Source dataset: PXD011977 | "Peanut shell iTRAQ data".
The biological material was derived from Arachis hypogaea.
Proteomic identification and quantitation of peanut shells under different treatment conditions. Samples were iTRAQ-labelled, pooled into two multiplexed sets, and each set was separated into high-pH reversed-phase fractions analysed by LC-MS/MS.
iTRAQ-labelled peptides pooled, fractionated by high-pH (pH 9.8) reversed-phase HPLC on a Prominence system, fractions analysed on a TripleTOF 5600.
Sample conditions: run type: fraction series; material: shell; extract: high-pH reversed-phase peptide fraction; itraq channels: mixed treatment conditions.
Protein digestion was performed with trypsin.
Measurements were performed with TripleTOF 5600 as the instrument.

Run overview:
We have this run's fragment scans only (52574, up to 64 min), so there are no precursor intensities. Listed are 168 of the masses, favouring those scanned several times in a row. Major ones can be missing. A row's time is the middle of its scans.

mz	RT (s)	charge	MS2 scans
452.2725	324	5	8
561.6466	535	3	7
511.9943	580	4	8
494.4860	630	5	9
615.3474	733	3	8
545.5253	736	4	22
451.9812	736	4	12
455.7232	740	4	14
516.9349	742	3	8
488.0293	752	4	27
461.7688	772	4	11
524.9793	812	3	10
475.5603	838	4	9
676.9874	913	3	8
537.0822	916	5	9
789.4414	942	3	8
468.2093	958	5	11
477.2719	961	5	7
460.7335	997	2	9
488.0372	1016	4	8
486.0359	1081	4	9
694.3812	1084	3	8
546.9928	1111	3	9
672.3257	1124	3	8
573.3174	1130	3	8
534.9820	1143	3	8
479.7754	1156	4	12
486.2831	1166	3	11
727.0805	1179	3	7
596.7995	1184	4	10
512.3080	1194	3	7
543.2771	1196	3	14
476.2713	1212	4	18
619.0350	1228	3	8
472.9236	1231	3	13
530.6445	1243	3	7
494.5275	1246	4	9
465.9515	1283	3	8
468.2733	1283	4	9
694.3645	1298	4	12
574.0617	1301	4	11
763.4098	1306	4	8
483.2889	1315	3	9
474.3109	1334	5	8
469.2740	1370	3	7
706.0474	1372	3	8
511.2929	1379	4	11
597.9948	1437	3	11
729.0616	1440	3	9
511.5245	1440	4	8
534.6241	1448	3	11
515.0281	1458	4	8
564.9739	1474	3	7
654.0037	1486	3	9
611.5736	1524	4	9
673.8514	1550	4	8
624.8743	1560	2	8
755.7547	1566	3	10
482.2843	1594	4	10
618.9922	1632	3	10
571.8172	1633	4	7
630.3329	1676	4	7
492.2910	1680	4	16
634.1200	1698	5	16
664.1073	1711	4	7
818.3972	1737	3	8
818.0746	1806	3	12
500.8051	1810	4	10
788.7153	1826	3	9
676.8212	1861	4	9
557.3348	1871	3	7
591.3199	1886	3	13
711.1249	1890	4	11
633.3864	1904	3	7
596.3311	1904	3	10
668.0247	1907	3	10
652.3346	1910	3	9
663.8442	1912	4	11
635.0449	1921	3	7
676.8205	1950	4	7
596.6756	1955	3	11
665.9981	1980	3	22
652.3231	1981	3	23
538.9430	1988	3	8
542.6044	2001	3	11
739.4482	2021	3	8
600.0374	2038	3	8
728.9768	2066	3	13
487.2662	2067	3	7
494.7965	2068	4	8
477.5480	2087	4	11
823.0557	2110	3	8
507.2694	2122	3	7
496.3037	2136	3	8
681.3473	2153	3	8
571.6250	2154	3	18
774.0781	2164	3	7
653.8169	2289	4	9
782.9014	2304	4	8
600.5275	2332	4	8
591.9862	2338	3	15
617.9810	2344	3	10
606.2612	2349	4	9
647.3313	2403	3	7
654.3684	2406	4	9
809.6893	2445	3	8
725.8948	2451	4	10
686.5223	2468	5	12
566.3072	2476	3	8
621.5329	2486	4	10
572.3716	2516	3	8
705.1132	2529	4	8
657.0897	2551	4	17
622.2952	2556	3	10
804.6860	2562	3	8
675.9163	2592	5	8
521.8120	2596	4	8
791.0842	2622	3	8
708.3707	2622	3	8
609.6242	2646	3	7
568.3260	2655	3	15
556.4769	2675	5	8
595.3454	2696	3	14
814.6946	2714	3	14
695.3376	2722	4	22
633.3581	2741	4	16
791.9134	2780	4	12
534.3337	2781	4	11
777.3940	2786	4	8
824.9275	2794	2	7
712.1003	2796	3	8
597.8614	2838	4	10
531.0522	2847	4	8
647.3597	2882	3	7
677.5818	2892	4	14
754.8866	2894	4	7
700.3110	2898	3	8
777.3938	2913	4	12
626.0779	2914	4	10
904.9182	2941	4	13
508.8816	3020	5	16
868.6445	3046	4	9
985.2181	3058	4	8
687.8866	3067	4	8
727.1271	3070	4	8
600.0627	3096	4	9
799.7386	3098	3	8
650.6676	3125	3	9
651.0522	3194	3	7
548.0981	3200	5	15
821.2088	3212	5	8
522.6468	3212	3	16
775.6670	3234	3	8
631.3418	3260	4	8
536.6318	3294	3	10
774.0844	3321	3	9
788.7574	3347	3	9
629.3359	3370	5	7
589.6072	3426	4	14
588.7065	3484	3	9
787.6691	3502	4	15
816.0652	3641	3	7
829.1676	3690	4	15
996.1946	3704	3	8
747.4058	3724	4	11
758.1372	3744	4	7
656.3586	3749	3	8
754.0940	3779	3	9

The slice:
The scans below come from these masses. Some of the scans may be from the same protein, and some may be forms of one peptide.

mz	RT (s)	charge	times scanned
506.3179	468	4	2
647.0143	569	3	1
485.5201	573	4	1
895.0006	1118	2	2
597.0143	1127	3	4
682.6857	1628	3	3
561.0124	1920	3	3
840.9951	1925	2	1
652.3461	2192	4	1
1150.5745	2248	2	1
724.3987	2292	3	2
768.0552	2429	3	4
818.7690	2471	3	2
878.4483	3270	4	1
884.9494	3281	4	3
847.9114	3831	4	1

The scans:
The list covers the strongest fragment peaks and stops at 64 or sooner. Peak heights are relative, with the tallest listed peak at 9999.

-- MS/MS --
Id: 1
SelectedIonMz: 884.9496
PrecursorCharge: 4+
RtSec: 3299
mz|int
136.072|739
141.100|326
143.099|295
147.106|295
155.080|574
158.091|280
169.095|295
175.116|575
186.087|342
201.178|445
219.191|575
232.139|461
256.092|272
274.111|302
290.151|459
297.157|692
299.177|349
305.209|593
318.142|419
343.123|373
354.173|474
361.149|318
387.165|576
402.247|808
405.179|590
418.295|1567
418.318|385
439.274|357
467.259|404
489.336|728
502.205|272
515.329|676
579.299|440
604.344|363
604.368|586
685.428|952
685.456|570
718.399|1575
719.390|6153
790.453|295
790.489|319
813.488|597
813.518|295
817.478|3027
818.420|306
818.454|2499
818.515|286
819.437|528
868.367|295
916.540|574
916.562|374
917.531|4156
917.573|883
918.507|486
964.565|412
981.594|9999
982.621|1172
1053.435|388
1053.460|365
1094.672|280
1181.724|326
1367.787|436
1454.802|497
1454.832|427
Match: [iTRAQ8plex]-LAN[Deamidated]DVVPGYSFGC[Carbamidomethyl]VNAISGESIPAQGLLGLGR (prob. 0.98)
Source protein: a variant or close relative of Peptidase A1 domain-containing protein (Ahy_A07g033407, A0A445C9G1)
Peak annotations: y1-NH3 at 158.091, y1 at 175.116, int(NA) at 186.087, y2 at 232.139, int(PAQ) at 297.157, y4 at 402.247, int(PGYS) at 405.179, b1 at 418.295, int(PAQGL) at 467.259, b2 at 489.336, y5 at 515.329, b3 at 604.368, y7 at 685.428, b4 at 719.390, y8 at 813.488, b5 at 818.454, b6 at 917.531, y10-NH3 at 964.565, y10 at 981.594, y11 at 1094.672, y12 at 1181.724, y14 at 1367.787, y15 at 1454.802

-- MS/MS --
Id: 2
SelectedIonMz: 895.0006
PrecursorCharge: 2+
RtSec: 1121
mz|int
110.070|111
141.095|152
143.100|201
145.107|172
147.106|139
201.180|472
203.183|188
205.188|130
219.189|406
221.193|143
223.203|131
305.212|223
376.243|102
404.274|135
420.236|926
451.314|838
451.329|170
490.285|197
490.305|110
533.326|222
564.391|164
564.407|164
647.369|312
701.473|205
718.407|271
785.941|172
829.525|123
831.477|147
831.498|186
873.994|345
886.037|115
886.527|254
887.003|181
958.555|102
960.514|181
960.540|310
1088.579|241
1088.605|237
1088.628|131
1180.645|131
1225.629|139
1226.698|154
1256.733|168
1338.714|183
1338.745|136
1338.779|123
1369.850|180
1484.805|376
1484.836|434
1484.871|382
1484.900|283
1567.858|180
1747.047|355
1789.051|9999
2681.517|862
Match: [iTRAQ8plex]-DINALEQHIK[iTRAQ8plex] (prob. 0.99)
Source protein: UDP-arabinopyranose mutase (Ahy_A05g024137, A0A445D5H5)
Peak annotations: Imm-H at 110.070, whole tag at 305.212, b1 at 420.236, y1 at 451.314, b2 at 533.326, y2 at 564.407, b3 at 647.369, y3 at 701.473, b4 at 718.407, y4 at 829.525, b5 at 831.498, p-NH3++ at 886.527, y5 at 958.555, b6 at 960.540, b7 at 1088.579, b8 at 1225.629, y8 at 1256.733, b9 at 1338.745, p at 1789.051

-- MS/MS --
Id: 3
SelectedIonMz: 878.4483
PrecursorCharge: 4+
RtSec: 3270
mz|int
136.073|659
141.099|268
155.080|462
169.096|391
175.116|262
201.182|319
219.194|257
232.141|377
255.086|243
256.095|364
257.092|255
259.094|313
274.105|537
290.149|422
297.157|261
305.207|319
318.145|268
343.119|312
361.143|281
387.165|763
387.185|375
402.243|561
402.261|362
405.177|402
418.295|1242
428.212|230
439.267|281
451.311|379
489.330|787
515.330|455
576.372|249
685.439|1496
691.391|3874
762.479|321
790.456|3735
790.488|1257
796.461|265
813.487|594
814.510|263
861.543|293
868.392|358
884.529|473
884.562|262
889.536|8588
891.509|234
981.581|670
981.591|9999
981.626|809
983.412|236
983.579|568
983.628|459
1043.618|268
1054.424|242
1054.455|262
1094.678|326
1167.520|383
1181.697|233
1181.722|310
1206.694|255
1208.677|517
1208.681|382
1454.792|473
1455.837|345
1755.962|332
Match: [iTRAQ8plex]-LASDVVPGYSFGC[Carbamidomethyl]VN[Deamidated]AISGESIPAQGLLGLGR as its M+1 isotope (prob. 0.90)
Source protein: Peptidase A1 domain-containing protein (Ahy_A07g033407, A0A445C9G1)
Peak annotations: Imm-Y at 136.073, int(PG) at 155.080, int(PA) at 169.096, y1 at 175.116, y2 at 232.141, int(ASD) at 274.105, int(PAQ) at 297.157, int(PGY) at 318.145, int(N[Deamidated]AIS) at 387.185, y4 at 402.243, int(PGYS) at 405.177, b1 at 418.295, b2 at 489.330, y5 at 515.330, b3 at 576.372, y7 at 685.439, b4 at 691.391, b5 at 790.456, y8-NH3 at 796.461, y8 at 813.487, y9 at 884.529, b6 at 889.536, y10 at 981.581, b8 at 1043.618, y11 at 1094.678, y12 at 1181.697, y15 at 1454.792

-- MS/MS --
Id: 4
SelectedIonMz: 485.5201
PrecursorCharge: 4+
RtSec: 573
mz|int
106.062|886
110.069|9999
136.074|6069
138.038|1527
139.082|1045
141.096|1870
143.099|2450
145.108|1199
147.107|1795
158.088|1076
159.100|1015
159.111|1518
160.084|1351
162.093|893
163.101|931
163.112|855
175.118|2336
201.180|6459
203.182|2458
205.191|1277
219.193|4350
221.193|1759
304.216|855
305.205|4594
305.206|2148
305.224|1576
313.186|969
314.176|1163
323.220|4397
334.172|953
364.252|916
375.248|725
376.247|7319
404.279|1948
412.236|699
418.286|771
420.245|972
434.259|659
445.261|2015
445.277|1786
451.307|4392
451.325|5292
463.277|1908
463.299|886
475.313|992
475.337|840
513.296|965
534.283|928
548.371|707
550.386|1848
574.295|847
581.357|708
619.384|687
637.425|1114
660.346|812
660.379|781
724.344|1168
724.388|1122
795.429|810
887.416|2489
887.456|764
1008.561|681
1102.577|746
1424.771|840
Match: [iTRAQ8plex]-ASM[Oxidation]GGYISSQSVK[iTRAQ8plex] (prob. 0.99)
Source protein: Proteasome subunit beta (Ahy_B10g102121, A0A444X199)
Peak annotations: Imm-Y at 136.074, int(GYI) at 334.172, b1 at 376.247, b2-H2O at 445.277, y1 at 451.325, b2 at 463.277, y2 at 550.386, y3 at 637.425, b6 at 887.416

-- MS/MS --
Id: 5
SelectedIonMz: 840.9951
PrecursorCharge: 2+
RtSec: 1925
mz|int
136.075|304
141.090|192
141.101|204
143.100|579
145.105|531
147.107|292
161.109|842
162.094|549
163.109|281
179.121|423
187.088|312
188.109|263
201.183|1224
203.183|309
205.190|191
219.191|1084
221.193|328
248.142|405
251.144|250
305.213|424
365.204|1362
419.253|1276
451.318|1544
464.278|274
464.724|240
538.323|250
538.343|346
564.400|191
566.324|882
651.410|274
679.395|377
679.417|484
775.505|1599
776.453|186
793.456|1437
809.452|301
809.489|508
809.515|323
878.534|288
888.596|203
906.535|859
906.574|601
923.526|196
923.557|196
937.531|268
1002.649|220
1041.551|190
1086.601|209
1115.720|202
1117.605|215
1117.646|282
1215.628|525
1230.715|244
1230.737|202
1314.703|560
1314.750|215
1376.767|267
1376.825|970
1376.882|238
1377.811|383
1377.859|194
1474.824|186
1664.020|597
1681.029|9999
Match: [iTRAQ8plex]-NFLNLPNIK[iTRAQ8plex] (prob. 0.99)
Source protein: Ribulose bisphosphate carboxylase/oxygenase activase, chloroplastic (Ahy_A02g007075, A0A445EBQ2)
Peak annotations: whole tag at 305.213, b1 at 419.253, y1 at 451.318, a2 at 538.323, y2 at 564.400, b2 at 566.324, a3 at 651.410, b3 at 679.417, y4 at 775.505, b4 at 793.456, y5 at 888.596, b5 at 906.535, y7 at 1115.720, b7 at 1117.646, b8 at 1230.715, p at 1681.029

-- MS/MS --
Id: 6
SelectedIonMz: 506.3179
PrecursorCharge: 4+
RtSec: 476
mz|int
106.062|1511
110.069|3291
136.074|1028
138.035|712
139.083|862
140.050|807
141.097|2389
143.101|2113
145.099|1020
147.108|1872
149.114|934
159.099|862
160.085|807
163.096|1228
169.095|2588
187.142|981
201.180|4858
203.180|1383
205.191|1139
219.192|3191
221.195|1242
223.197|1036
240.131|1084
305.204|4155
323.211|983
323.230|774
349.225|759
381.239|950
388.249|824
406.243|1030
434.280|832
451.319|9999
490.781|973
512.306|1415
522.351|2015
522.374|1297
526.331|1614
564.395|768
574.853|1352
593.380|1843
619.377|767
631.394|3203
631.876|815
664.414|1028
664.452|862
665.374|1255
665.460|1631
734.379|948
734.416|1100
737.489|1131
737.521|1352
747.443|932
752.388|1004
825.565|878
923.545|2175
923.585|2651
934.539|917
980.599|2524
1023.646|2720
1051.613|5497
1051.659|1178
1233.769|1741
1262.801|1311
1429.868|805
Match: [iTRAQ8plex]-K[iTRAQ8plex]AN[Deamidated]GAPLPAAAK[iTRAQ8plex] (prob. 0.98)
Source protein: UDP-arabinopyranose mutase (Ahy_A05g024137, A0A445D5H5)
Peak annotations: y5++ at 381.239, y1 at 451.319, y2 at 522.351, b5++ at 526.331, b6++ at 574.853, b7++ at 631.394, b1 at 737.521, b3 at 923.585, b4 at 980.599, a5 at 1023.646, b5 at 1051.659, b9 at 1429.868

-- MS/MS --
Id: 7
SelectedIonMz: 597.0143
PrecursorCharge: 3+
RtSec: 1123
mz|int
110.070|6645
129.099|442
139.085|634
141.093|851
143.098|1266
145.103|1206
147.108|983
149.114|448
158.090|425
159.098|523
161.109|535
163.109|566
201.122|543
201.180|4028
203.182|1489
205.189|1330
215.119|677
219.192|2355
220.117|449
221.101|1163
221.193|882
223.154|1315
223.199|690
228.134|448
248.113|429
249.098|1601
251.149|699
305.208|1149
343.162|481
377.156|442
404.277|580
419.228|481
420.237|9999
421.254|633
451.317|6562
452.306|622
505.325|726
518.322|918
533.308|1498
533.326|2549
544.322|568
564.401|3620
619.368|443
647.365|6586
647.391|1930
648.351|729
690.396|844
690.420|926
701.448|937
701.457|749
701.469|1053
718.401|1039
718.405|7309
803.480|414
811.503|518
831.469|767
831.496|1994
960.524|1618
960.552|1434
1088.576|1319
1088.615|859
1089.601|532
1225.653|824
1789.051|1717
Same neutral mass as scan 2, in a different charge state and at about the same time. The peaks in common include scan 2's b4, b5, b6, b7, b8, y1, y2 and y3.
Match: [iTRAQ8plex]-DINALEQHIK[iTRAQ8plex] (prob. 0.99)
Source protein: UDP-arabinopyranose mutase (Ahy_A05g024137, A0A445D5H5)
Peak annotations: Imm-H at 110.070, int(HI-CO) at 223.154, int(IN) at 228.134, int(HI) at 251.149, b1 at 420.237, y1 at 451.317, a2 at 505.325, b2 at 533.326, y2 at 564.401, a3 at 619.368, b3 at 647.365, y3 at 701.457, b4 at 718.405, y4-H2O at 811.503, b5 at 831.496, b6 at 960.524, b7 at 1088.576, b8 at 1225.653

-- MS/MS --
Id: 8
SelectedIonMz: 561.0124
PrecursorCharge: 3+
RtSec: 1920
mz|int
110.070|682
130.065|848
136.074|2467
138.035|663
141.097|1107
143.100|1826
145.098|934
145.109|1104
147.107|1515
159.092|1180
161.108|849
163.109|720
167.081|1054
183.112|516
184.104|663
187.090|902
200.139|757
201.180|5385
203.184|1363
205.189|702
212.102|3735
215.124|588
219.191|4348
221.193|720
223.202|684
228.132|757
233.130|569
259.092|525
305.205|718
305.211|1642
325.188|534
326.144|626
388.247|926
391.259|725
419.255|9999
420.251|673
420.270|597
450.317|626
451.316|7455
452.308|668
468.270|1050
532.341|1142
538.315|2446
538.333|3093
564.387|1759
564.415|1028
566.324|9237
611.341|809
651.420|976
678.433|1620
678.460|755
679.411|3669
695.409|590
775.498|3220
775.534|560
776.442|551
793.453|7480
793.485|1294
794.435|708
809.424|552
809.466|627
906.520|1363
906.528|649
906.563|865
The same neutral mass as scan 5, in a different charge state and at about the same time. Shared peaks include scan 5's b1, b2, b3, b4, b5, y1 and y4.
Match: [iTRAQ8plex]-NFLNLPNIK[iTRAQ8plex] (prob. 0.99)
Source protein: Ribulose bisphosphate carboxylase/oxygenase activase, chloroplastic (Ahy_A02g007075, A0A445EBQ2)
Peak annotations: int(PN) at 212.102, whole tag at 305.211, int(NLP) at 325.188, y4++ at 388.247, a1 at 391.259, b1 at 419.255, y1 at 451.316, a2 at 538.333, b2 at 566.324, a3 at 651.420, y3 at 678.433, b3 at 679.411, y4 at 775.498, b4 at 793.453, b5 at 906.528

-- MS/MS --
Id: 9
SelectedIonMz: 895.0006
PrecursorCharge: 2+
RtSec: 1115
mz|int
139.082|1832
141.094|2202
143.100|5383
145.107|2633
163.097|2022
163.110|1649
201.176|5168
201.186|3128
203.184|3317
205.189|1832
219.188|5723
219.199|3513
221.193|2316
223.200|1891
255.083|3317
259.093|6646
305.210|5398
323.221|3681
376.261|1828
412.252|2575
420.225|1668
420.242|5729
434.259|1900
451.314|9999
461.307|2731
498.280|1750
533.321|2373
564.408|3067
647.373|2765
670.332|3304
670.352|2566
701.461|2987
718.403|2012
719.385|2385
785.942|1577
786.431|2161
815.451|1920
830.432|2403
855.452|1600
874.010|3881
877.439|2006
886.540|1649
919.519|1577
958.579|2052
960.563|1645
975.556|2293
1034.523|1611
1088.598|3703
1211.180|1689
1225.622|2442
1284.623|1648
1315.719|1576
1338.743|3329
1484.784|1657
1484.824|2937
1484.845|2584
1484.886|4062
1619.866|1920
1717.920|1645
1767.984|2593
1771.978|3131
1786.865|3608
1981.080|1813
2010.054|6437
Same precursor as scan 2 and at about the same time. The peaks in common include that scan's b2, b3, b4, b7, b9, y1, y2 and y3.
Match: [iTRAQ8plex]-DINALEQHIK[iTRAQ8plex] (prob. 0.99)
Source protein: UDP-arabinopyranose mutase (Ahy_A05g024137, A0A445D5H5)
Peak annotations: b1 at 420.242, y1 at 451.314, b2 at 533.321, y2 at 564.408, b3 at 647.373, y3 at 701.461, b4 at 718.403, y5 at 958.579, b7 at 1088.598, b9 at 1338.743

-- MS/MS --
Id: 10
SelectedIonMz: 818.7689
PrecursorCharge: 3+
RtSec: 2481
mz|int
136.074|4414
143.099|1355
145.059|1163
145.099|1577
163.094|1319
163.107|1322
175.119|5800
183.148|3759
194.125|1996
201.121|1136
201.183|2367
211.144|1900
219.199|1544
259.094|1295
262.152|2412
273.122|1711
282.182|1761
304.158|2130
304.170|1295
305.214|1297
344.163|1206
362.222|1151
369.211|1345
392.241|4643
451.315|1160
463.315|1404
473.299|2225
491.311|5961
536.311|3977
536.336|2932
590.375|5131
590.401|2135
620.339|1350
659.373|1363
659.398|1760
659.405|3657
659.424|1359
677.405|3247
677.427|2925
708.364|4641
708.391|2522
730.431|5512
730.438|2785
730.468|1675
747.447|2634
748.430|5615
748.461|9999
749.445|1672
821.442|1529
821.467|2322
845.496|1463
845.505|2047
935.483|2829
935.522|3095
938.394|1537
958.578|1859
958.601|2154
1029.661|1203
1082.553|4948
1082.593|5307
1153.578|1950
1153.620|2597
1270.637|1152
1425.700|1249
Match: [iTRAQ8plex]-SVVSAPIASGQAFNIGN[Deamidated]YVVR (prob. 0.98)
Source protein: Peptidase A1 domain-containing protein (Ahy_A07g033407, A0A445C9G1)
Peak annotations: Imm-Y at 136.074, int(SG) at 145.059, y1 at 175.119, int(PI-CO) at 183.148, int(PI) at 211.144, int(SAPI) at 369.211, b1 at 392.241, a2 at 463.315, b2-H2O at 473.299, b2 at 491.311, y4 at 536.311, b3 at 590.375, b4-H2O at 659.405, b4 at 677.405, y6 at 708.364, b5-H2O at 730.438, b5 at 748.461, y7 at 821.442, b6 at 845.505, y8 at 935.483, b7 at 958.578, y9 at 1082.553, y10 at 1153.620, y13 at 1425.700

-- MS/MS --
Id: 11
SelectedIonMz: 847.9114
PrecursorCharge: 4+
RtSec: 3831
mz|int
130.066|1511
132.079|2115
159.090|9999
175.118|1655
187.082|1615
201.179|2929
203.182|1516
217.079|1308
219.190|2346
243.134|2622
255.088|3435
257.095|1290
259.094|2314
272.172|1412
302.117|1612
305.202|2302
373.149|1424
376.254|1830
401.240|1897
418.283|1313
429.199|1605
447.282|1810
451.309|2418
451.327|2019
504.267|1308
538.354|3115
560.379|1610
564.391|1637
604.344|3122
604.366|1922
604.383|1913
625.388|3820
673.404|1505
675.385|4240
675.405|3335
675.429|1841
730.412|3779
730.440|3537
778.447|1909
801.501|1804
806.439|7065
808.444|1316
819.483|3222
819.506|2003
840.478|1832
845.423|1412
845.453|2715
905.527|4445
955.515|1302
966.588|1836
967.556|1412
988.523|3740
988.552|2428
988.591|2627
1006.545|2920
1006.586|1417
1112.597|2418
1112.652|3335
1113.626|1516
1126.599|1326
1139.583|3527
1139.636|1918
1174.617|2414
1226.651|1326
Match: [iTRAQ8plex]-LADAMVTWIEAWDELNSPSDTNSSK[iTRAQ8plex] (prob. 0.90)
Source protein: UDP-arabinopyranose mutase (Ahy_A05g024137, A0A445D5H5)
Peak annotations: Imm-W at 159.090, y1 at 451.327, y2 at 538.354, b3 at 604.366, y3 at 625.388, b4 at 675.405, a5 at 778.447, b5 at 806.439, y5 at 840.478, b6 at 905.527, y6 at 955.515, b7-H2O at 988.552, b7 at 1006.545, y8 at 1139.583, b8-H2O at 1174.617, y9 at 1226.651

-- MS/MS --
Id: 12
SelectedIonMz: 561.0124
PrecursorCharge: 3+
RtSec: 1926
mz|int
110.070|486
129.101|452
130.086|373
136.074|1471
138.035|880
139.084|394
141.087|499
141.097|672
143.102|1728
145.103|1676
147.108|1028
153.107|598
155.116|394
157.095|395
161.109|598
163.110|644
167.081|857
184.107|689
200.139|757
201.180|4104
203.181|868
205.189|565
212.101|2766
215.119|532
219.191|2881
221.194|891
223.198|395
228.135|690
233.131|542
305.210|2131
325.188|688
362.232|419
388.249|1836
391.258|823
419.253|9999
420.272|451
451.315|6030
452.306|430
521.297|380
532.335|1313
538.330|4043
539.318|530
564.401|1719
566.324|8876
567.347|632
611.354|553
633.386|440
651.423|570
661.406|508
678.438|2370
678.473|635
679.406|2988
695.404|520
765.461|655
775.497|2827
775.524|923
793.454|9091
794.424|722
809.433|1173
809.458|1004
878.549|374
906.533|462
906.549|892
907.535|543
Same precursor as scan 8 and at about the same time. The peaks in common include that scan's b2, b3, b4, b5, y1, y3, y4 and y4++.
Match: [iTRAQ8plex]-NFLNLPNIK[iTRAQ8plex] (prob. 0.99)
Source protein: Ribulose bisphosphate carboxylase/oxygenase activase, chloroplastic (Ahy_A02g007075, A0A445EBQ2)
Peak annotations: int(PN-CO) at 184.107, int(LN-CO) at 200.139, int(PN) at 212.101, int(LN) at 228.135, whole tag at 305.210, int(NLP) at 325.188, y4++ at 388.249, a1 at 391.258, b1 at 419.253, y1 at 451.315, a2 at 538.330, y2 at 564.401, b2 at 566.324, a3 at 651.423, b3-H2O at 661.406, y3 at 678.438, b3 at 679.406, y4 at 775.497, b4 at 793.454, b5 at 906.533

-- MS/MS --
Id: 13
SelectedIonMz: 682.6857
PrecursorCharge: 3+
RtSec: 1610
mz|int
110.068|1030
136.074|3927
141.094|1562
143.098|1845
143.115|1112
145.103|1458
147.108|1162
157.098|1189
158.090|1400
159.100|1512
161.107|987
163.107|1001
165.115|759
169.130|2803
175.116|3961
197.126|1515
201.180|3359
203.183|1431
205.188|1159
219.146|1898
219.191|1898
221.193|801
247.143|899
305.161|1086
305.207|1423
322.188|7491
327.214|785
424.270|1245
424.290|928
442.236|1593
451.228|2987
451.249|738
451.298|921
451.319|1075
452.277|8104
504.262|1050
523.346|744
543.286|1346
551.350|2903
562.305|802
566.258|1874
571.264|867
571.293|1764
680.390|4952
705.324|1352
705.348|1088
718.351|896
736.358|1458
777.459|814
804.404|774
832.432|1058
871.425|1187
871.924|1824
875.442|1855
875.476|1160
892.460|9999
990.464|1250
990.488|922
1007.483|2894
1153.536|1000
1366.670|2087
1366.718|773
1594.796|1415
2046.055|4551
Match: [iTRAQ8plex]-FVEPVYN[Deamidated]AVRDEFR (prob. 0.99)
Source protein: Peptidase A1 domain-containing protein (Ahy_A07g033407, A0A445C9G1)
Peak annotations: Imm-Y at 136.074, y1-NH3 at 158.090, y1 at 175.116, int(PV) at 197.126, y2-NH3 at 305.161, y2 at 322.188, int(AVR) at 327.214, a1 at 424.290, int(N[Deamidated]AVR) at 442.236, y3 at 451.228, b1 at 452.277, a2 at 523.346, b2 at 551.350, y4 at 566.258, b3 at 680.390, y5-NH3 at 705.324, b4 at 777.459, y6-NH3 at 804.404, y7-NH3 at 875.442, y7 at 892.460, y8-NH3 at 990.464, y8 at 1007.483, y9-NH3 at 1153.536, y11 at 1366.670, y13 at 1594.796, p at 2046.055

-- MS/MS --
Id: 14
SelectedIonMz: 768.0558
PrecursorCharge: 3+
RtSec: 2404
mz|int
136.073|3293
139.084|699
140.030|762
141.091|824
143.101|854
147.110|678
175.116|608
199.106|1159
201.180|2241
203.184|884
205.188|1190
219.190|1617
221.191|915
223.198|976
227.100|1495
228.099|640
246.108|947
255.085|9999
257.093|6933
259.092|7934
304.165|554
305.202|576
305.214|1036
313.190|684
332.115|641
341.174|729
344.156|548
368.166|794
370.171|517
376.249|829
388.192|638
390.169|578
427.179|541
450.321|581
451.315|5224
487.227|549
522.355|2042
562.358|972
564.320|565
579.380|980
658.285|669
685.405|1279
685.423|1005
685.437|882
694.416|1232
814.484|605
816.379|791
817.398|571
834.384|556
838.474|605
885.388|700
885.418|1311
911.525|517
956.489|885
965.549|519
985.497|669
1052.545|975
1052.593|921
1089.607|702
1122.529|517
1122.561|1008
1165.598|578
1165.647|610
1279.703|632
Match: SGTLFDNVLLTDDPEYAK[iTRAQ8plex] (prob. 0.90)
Source protein: Calreticulin (Ahy_A09g044816, A0A445BKU9)
Peak annotations: b3-H2O at 228.099, b3 at 246.108, whole tag at 305.214, y1 at 451.315, y2 at 522.355, y3 at 685.423, b8-H2O at 816.379, b8 at 834.384, y5 at 911.525

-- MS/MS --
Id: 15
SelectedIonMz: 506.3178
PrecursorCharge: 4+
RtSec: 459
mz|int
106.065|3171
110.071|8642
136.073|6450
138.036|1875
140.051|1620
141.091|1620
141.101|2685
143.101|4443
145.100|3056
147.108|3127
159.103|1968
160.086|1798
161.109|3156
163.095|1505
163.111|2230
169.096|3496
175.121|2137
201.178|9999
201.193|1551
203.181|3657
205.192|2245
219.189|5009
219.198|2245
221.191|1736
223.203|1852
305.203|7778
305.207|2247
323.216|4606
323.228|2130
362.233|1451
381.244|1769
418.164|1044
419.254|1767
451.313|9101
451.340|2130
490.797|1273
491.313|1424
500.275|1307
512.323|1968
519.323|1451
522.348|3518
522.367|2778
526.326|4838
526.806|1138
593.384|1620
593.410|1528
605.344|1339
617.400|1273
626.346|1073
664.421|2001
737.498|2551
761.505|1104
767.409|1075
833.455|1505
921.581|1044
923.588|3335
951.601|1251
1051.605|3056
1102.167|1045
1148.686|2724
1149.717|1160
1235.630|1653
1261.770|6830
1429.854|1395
Same precursor as scan 6 and at about the same time. Recurring here: scan 6's b3, b5++, b9, y1, y2 and y5++.
Match: [iTRAQ8plex]-K[iTRAQ8plex]AN[Deamidated]GAPLPAAAK[iTRAQ8plex] (prob. 0.95)
Source protein: UDP-arabinopyranose mutase (Ahy_A05g024137, A0A445D5H5)
Peak annotations: y5++ at 381.244, y1 at 451.313, b4++ at 490.797, y2 at 522.348, b5++ at 526.326, y3 at 593.384, y4 at 664.421, b1 at 737.498, b3 at 923.588, b6 at 1148.686, b7 at 1261.770, b9 at 1429.854

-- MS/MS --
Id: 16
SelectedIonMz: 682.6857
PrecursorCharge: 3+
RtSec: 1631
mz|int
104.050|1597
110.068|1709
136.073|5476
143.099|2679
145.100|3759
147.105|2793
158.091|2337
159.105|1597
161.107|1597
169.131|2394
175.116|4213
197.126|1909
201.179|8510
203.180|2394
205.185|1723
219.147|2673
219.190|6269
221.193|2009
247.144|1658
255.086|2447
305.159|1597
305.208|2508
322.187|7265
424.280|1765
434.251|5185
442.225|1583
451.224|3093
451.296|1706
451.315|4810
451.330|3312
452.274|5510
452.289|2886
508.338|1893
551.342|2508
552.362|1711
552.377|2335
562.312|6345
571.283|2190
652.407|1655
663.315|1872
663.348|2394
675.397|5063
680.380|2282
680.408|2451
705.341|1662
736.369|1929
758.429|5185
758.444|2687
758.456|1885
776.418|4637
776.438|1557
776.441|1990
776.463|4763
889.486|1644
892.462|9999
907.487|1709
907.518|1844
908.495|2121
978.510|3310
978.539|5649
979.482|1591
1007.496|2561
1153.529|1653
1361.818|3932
The same precursor as scan 13 and at about the same time. The peaks in common include scan 13's b1, b2, b3, y1, y2, y3, y7 and y8.
Match: [iTRAQ8plex]-FVEPVYN[Deamidated]AVRDEFR (prob. 0.80); or [iTRAQ8plex]-FVEPVYNAVRDEFR as its M+1 isotope (prob. 0.15)
Source protein: Peptidase A1 domain-containing protein (Ahy_A07g033407, A0A445C9G1)
Peak annotations (top candidate): Imm-Y at 136.073, y1-NH3 at 158.091, y1 at 175.116, y2-NH3 at 305.159, whole tag at 305.208, y2 at 322.187, a1 at 424.280, y3 at 451.224, b1 at 452.274, b2 at 551.342, a3 at 652.407, b3 at 680.380, y5-NH3 at 705.341, y7 at 892.462, y8 at 1007.496, y9-NH3 at 1153.529

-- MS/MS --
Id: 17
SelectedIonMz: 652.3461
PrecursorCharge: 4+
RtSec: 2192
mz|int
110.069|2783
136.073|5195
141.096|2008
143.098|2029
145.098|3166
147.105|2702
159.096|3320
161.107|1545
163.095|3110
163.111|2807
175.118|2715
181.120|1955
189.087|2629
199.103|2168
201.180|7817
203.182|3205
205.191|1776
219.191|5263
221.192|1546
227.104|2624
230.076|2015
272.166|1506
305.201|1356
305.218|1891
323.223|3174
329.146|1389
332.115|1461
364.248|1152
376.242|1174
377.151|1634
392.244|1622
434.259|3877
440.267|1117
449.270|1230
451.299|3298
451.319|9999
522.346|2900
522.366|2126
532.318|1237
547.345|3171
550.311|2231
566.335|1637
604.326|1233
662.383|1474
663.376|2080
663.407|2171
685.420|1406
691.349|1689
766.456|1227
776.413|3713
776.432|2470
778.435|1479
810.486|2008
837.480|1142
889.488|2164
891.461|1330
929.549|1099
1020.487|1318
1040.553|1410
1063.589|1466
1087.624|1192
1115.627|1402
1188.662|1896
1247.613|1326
Against scan 14, this peptide measures about 304.21 Da heavier. Shared peaks include that scan's y1, y2 and y3. Shifted by that mass: that scan's b3 to 550.311.
Match: [iTRAQ8plex]-SGTLFDNVLLTDDPEYAK[iTRAQ8plex] (prob. 0.90)
Source protein: Calreticulin (Ahy_A09g044816, A0A445BKU9)
Peak annotations: Imm-Y at 136.073, a1 at 364.248, b1 at 392.244, b2 at 449.270, y1 at 451.319, y2 at 522.346, b3 at 550.311, b4 at 663.407, y3 at 685.420

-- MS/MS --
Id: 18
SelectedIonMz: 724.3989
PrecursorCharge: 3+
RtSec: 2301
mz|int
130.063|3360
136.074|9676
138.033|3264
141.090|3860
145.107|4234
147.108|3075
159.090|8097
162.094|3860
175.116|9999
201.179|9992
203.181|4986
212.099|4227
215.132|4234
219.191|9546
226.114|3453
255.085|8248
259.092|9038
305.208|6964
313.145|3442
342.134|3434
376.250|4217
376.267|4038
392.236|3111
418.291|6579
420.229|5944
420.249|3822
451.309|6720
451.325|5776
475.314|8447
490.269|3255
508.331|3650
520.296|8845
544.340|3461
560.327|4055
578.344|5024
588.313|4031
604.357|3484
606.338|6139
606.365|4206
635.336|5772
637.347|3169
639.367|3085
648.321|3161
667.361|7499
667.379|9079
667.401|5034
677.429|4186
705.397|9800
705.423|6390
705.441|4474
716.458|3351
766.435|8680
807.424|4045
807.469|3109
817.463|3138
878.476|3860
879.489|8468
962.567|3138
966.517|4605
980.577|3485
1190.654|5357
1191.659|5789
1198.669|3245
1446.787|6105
Match: [iTRAQ8plex]-SQFVLTPQSYLIVSER (prob. 0.99)
Source protein: Peptidase A1 domain-containing protein (Ahy_Scaffold5g107794, A0A444WQ69)
Peak annotations: Imm-Y at 136.074, y1 at 175.116, y4 at 490.269, b2 at 520.296, a3 at 639.367, b3 at 667.379, b4 at 766.435, y14-H2O++ at 817.463, y7 at 879.489, b6-H2O at 962.567, y8 at 966.517, b6 at 980.577, y10 at 1191.659

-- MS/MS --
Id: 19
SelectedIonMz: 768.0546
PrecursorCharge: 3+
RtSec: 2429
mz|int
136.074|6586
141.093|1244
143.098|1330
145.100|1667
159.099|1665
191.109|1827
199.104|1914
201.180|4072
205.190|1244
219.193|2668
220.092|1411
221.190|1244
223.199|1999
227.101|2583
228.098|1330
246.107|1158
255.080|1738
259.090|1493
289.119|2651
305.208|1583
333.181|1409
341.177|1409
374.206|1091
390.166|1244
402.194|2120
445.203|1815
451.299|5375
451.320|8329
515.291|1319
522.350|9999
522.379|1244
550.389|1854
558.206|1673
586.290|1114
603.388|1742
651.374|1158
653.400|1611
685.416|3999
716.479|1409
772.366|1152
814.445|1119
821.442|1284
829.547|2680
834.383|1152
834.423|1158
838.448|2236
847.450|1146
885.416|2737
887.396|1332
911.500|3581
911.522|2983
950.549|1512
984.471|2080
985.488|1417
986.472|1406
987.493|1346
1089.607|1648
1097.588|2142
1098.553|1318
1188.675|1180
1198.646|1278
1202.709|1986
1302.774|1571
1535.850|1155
Same precursor as scan 14 and at about the same time. Shared peaks include that scan's b3, b8, y1, y2, y3 and y5.
Match: SGTLFDNVLLTDDPEYAK[iTRAQ8plex] (prob. 0.90)
Source protein: Calreticulin (Ahy_A09g044816, A0A445BKU9)
Peak annotations: Imm-Y at 136.074, b3-H2O at 228.098, b3 at 246.107, whole tag at 305.208, b4-H2O at 341.177, int(PEY) at 390.166, y1 at 451.320, y2 at 522.350, y3 at 685.416, y4 at 814.445, b8 at 834.383, y5 at 911.522

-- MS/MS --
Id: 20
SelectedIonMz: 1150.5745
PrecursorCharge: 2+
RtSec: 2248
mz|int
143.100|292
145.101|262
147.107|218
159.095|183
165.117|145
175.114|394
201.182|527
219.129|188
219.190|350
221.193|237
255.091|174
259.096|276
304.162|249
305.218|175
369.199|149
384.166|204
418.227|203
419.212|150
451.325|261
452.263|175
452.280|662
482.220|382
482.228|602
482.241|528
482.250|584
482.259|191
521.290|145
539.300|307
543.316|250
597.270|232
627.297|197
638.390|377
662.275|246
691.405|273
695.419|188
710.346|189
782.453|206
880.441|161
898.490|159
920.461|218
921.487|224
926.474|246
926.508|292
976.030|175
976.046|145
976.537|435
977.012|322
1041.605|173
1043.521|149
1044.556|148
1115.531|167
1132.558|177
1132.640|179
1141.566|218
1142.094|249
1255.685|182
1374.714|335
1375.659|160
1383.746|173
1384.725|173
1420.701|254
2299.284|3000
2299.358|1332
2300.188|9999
Match: [iTRAQ8plex]-FSVGSGSPYAYGILDSGYR (prob. 0.90)
Source protein: Proteasome subunit beta (Ahy_B10g102121, A0A444X199)
Peak annotations: b1 at 452.280, y4 at 482.241, y5 at 597.270, b3 at 638.390, y6 at 710.346, y8 at 880.441, a7 at 898.490, b7 at 926.474, y9 at 1043.521, p-H2O++ at 1141.566, b11 at 1420.701

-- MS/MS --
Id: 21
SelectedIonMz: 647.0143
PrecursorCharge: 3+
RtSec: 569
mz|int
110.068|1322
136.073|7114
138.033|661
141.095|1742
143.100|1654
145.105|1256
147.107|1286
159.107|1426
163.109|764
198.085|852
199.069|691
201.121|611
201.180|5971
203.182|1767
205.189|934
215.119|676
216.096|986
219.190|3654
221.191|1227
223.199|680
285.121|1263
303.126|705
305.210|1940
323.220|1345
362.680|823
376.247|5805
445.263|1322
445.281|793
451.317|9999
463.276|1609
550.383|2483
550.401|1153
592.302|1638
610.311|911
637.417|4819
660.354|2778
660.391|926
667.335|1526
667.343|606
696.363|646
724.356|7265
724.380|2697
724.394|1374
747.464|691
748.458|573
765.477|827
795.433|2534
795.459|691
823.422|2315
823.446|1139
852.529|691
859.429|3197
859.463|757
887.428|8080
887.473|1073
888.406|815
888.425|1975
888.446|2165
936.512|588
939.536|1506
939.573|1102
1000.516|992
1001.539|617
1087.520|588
The same neutral mass as scan 4, in a different charge state and at about the same time. Shared peaks include that scan's b1, b2, b6, y1, y2 and y3.
Match: [iTRAQ8plex]-ASM[Oxidation]GGYISSQSVK[iTRAQ8plex] (prob. 0.99)
Source protein: Proteasome subunit beta (Ahy_B10g102121, A0A444X199)
Peak annotations: Imm-Y at 136.073, int(SQ-H2O) at 198.085, int(IS) at 201.121, int(SQ) at 216.096, int(SSQ) at 303.126, whole tag at 305.210, b1 at 376.247, b2-H2O at 445.263, y1 at 451.317, b2 at 463.276, y2 at 550.383, b3-H2O at 592.302, b3 at 610.311, y3 at 637.417, b5-CH4SO at 660.354, b4 at 667.335, a5 at 696.363, b5 at 724.356, y4-H2O at 747.464, y4-NH3 at 748.458, y4 at 765.477, b6-CH4SO at 823.422, a6 at 859.429, b6 at 887.428, b6 13C at 888.425, y6 at 939.536, b7 at 1000.516, b8 at 1087.520

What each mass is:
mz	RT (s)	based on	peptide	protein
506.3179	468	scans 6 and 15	[iTRAQ8plex]-K[iTRAQ8plex]AN[Deamidated]GAPLPAAAK[iTRAQ8plex]	UDP-arabinopyranose mutase (A0A445D5H5)
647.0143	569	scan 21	[iTRAQ8plex]-ASM[Oxidation]GGYISSQSVK[iTRAQ8plex]	Proteasome subunit beta (A0A444X199)
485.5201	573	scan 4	[iTRAQ8plex]-ASM[Oxidation]GGYISSQSVK[iTRAQ8plex]	Proteasome subunit beta (A0A444X199)
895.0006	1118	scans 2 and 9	[iTRAQ8plex]-DINALEQHIK[iTRAQ8plex]	UDP-arabinopyranose mutase (A0A445D5H5)
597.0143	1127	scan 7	[iTRAQ8plex]-DINALEQHIK[iTRAQ8plex]	UDP-arabinopyranose mutase (A0A445D5H5)
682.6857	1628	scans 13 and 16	[iTRAQ8plex]-FVEPVYN[Deamidated]AVRDEFR	Peptidase A1 domain-containing protein (A0A445C9G1)
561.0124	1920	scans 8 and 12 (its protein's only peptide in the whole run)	[iTRAQ8plex]-NFLNLPNIK[iTRAQ8plex]	Ribulose bisphosphate carboxylase/oxygenase activase, chloroplastic (A0A445EBQ2) (rests on one peptide)
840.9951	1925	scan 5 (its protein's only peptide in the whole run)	[iTRAQ8plex]-NFLNLPNIK[iTRAQ8plex]	Ribulose bisphosphate carboxylase/oxygenase activase, chloroplastic (A0A445EBQ2) (rests on one peptide)
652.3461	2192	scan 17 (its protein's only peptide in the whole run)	[iTRAQ8plex]-SGTLFDNVLLTDDPEYAK[iTRAQ8plex]	Calreticulin (A0A445BKU9) (rests on one peptide)
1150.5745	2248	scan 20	[iTRAQ8plex]-FSVGSGSPYAYGILDSGYR	Proteasome subunit beta (A0A444X199)
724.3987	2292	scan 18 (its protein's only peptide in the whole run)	[iTRAQ8plex]-SQFVLTPQSYLIVSER	Peptidase A1 domain-containing protein (A0A444WQ69) (rests on one peptide)
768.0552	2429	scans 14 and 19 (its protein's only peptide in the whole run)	SGTLFDNVLLTDDPEYAK[iTRAQ8plex]	Calreticulin (A0A445BKU9) (rests on one peptide)
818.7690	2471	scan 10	[iTRAQ8plex]-SVVSAPIASGQAFNIGN[Deamidated]YVVR	Peptidase A1 domain-containing protein (A0A445C9G1)
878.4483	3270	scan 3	[iTRAQ8plex]-LASDVVPGYSFGC[Carbamidomethyl]VN[Deamidated]AISGESIPAQGLLGLGR as its M+1 isotope	Peptidase A1 domain-containing protein (A0A445C9G1)
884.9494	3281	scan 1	[iTRAQ8plex]-LAN[Deamidated]DVVPGYSFGC[Carbamidomethyl]VNAISGESIPAQGLLGLGR	a variant or close relative of Peptidase A1 domain-containing protein (A0A445C9G1)
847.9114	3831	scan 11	[iTRAQ8plex]-LADAMVTWIEAWDELNSPSDTNSSK[iTRAQ8plex]	UDP-arabinopyranose mutase (A0A445D5H5)

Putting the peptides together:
- Scans 1, 3, 10, 13 and 16: 4 peptides of Peptidase A1 domain-containing protein (Ahy_A07g033407, A0A445C9G1) or of its close relatives.
- Scans 2, 6, 7, 9, 11 and 15: 3 peptides of UDP-arabinopyranose mutase (Ahy_A05g024137, A0A445D5H5). These scans cover residues 121-130 and 335-371 of its 371 residues.
- Scans 4, 20 and 21: 2 peptides of Proteasome subunit beta (Ahy_B10g102121, A0A444X199). These scans cover residues 75-87 and 181-199 of its 272 residues.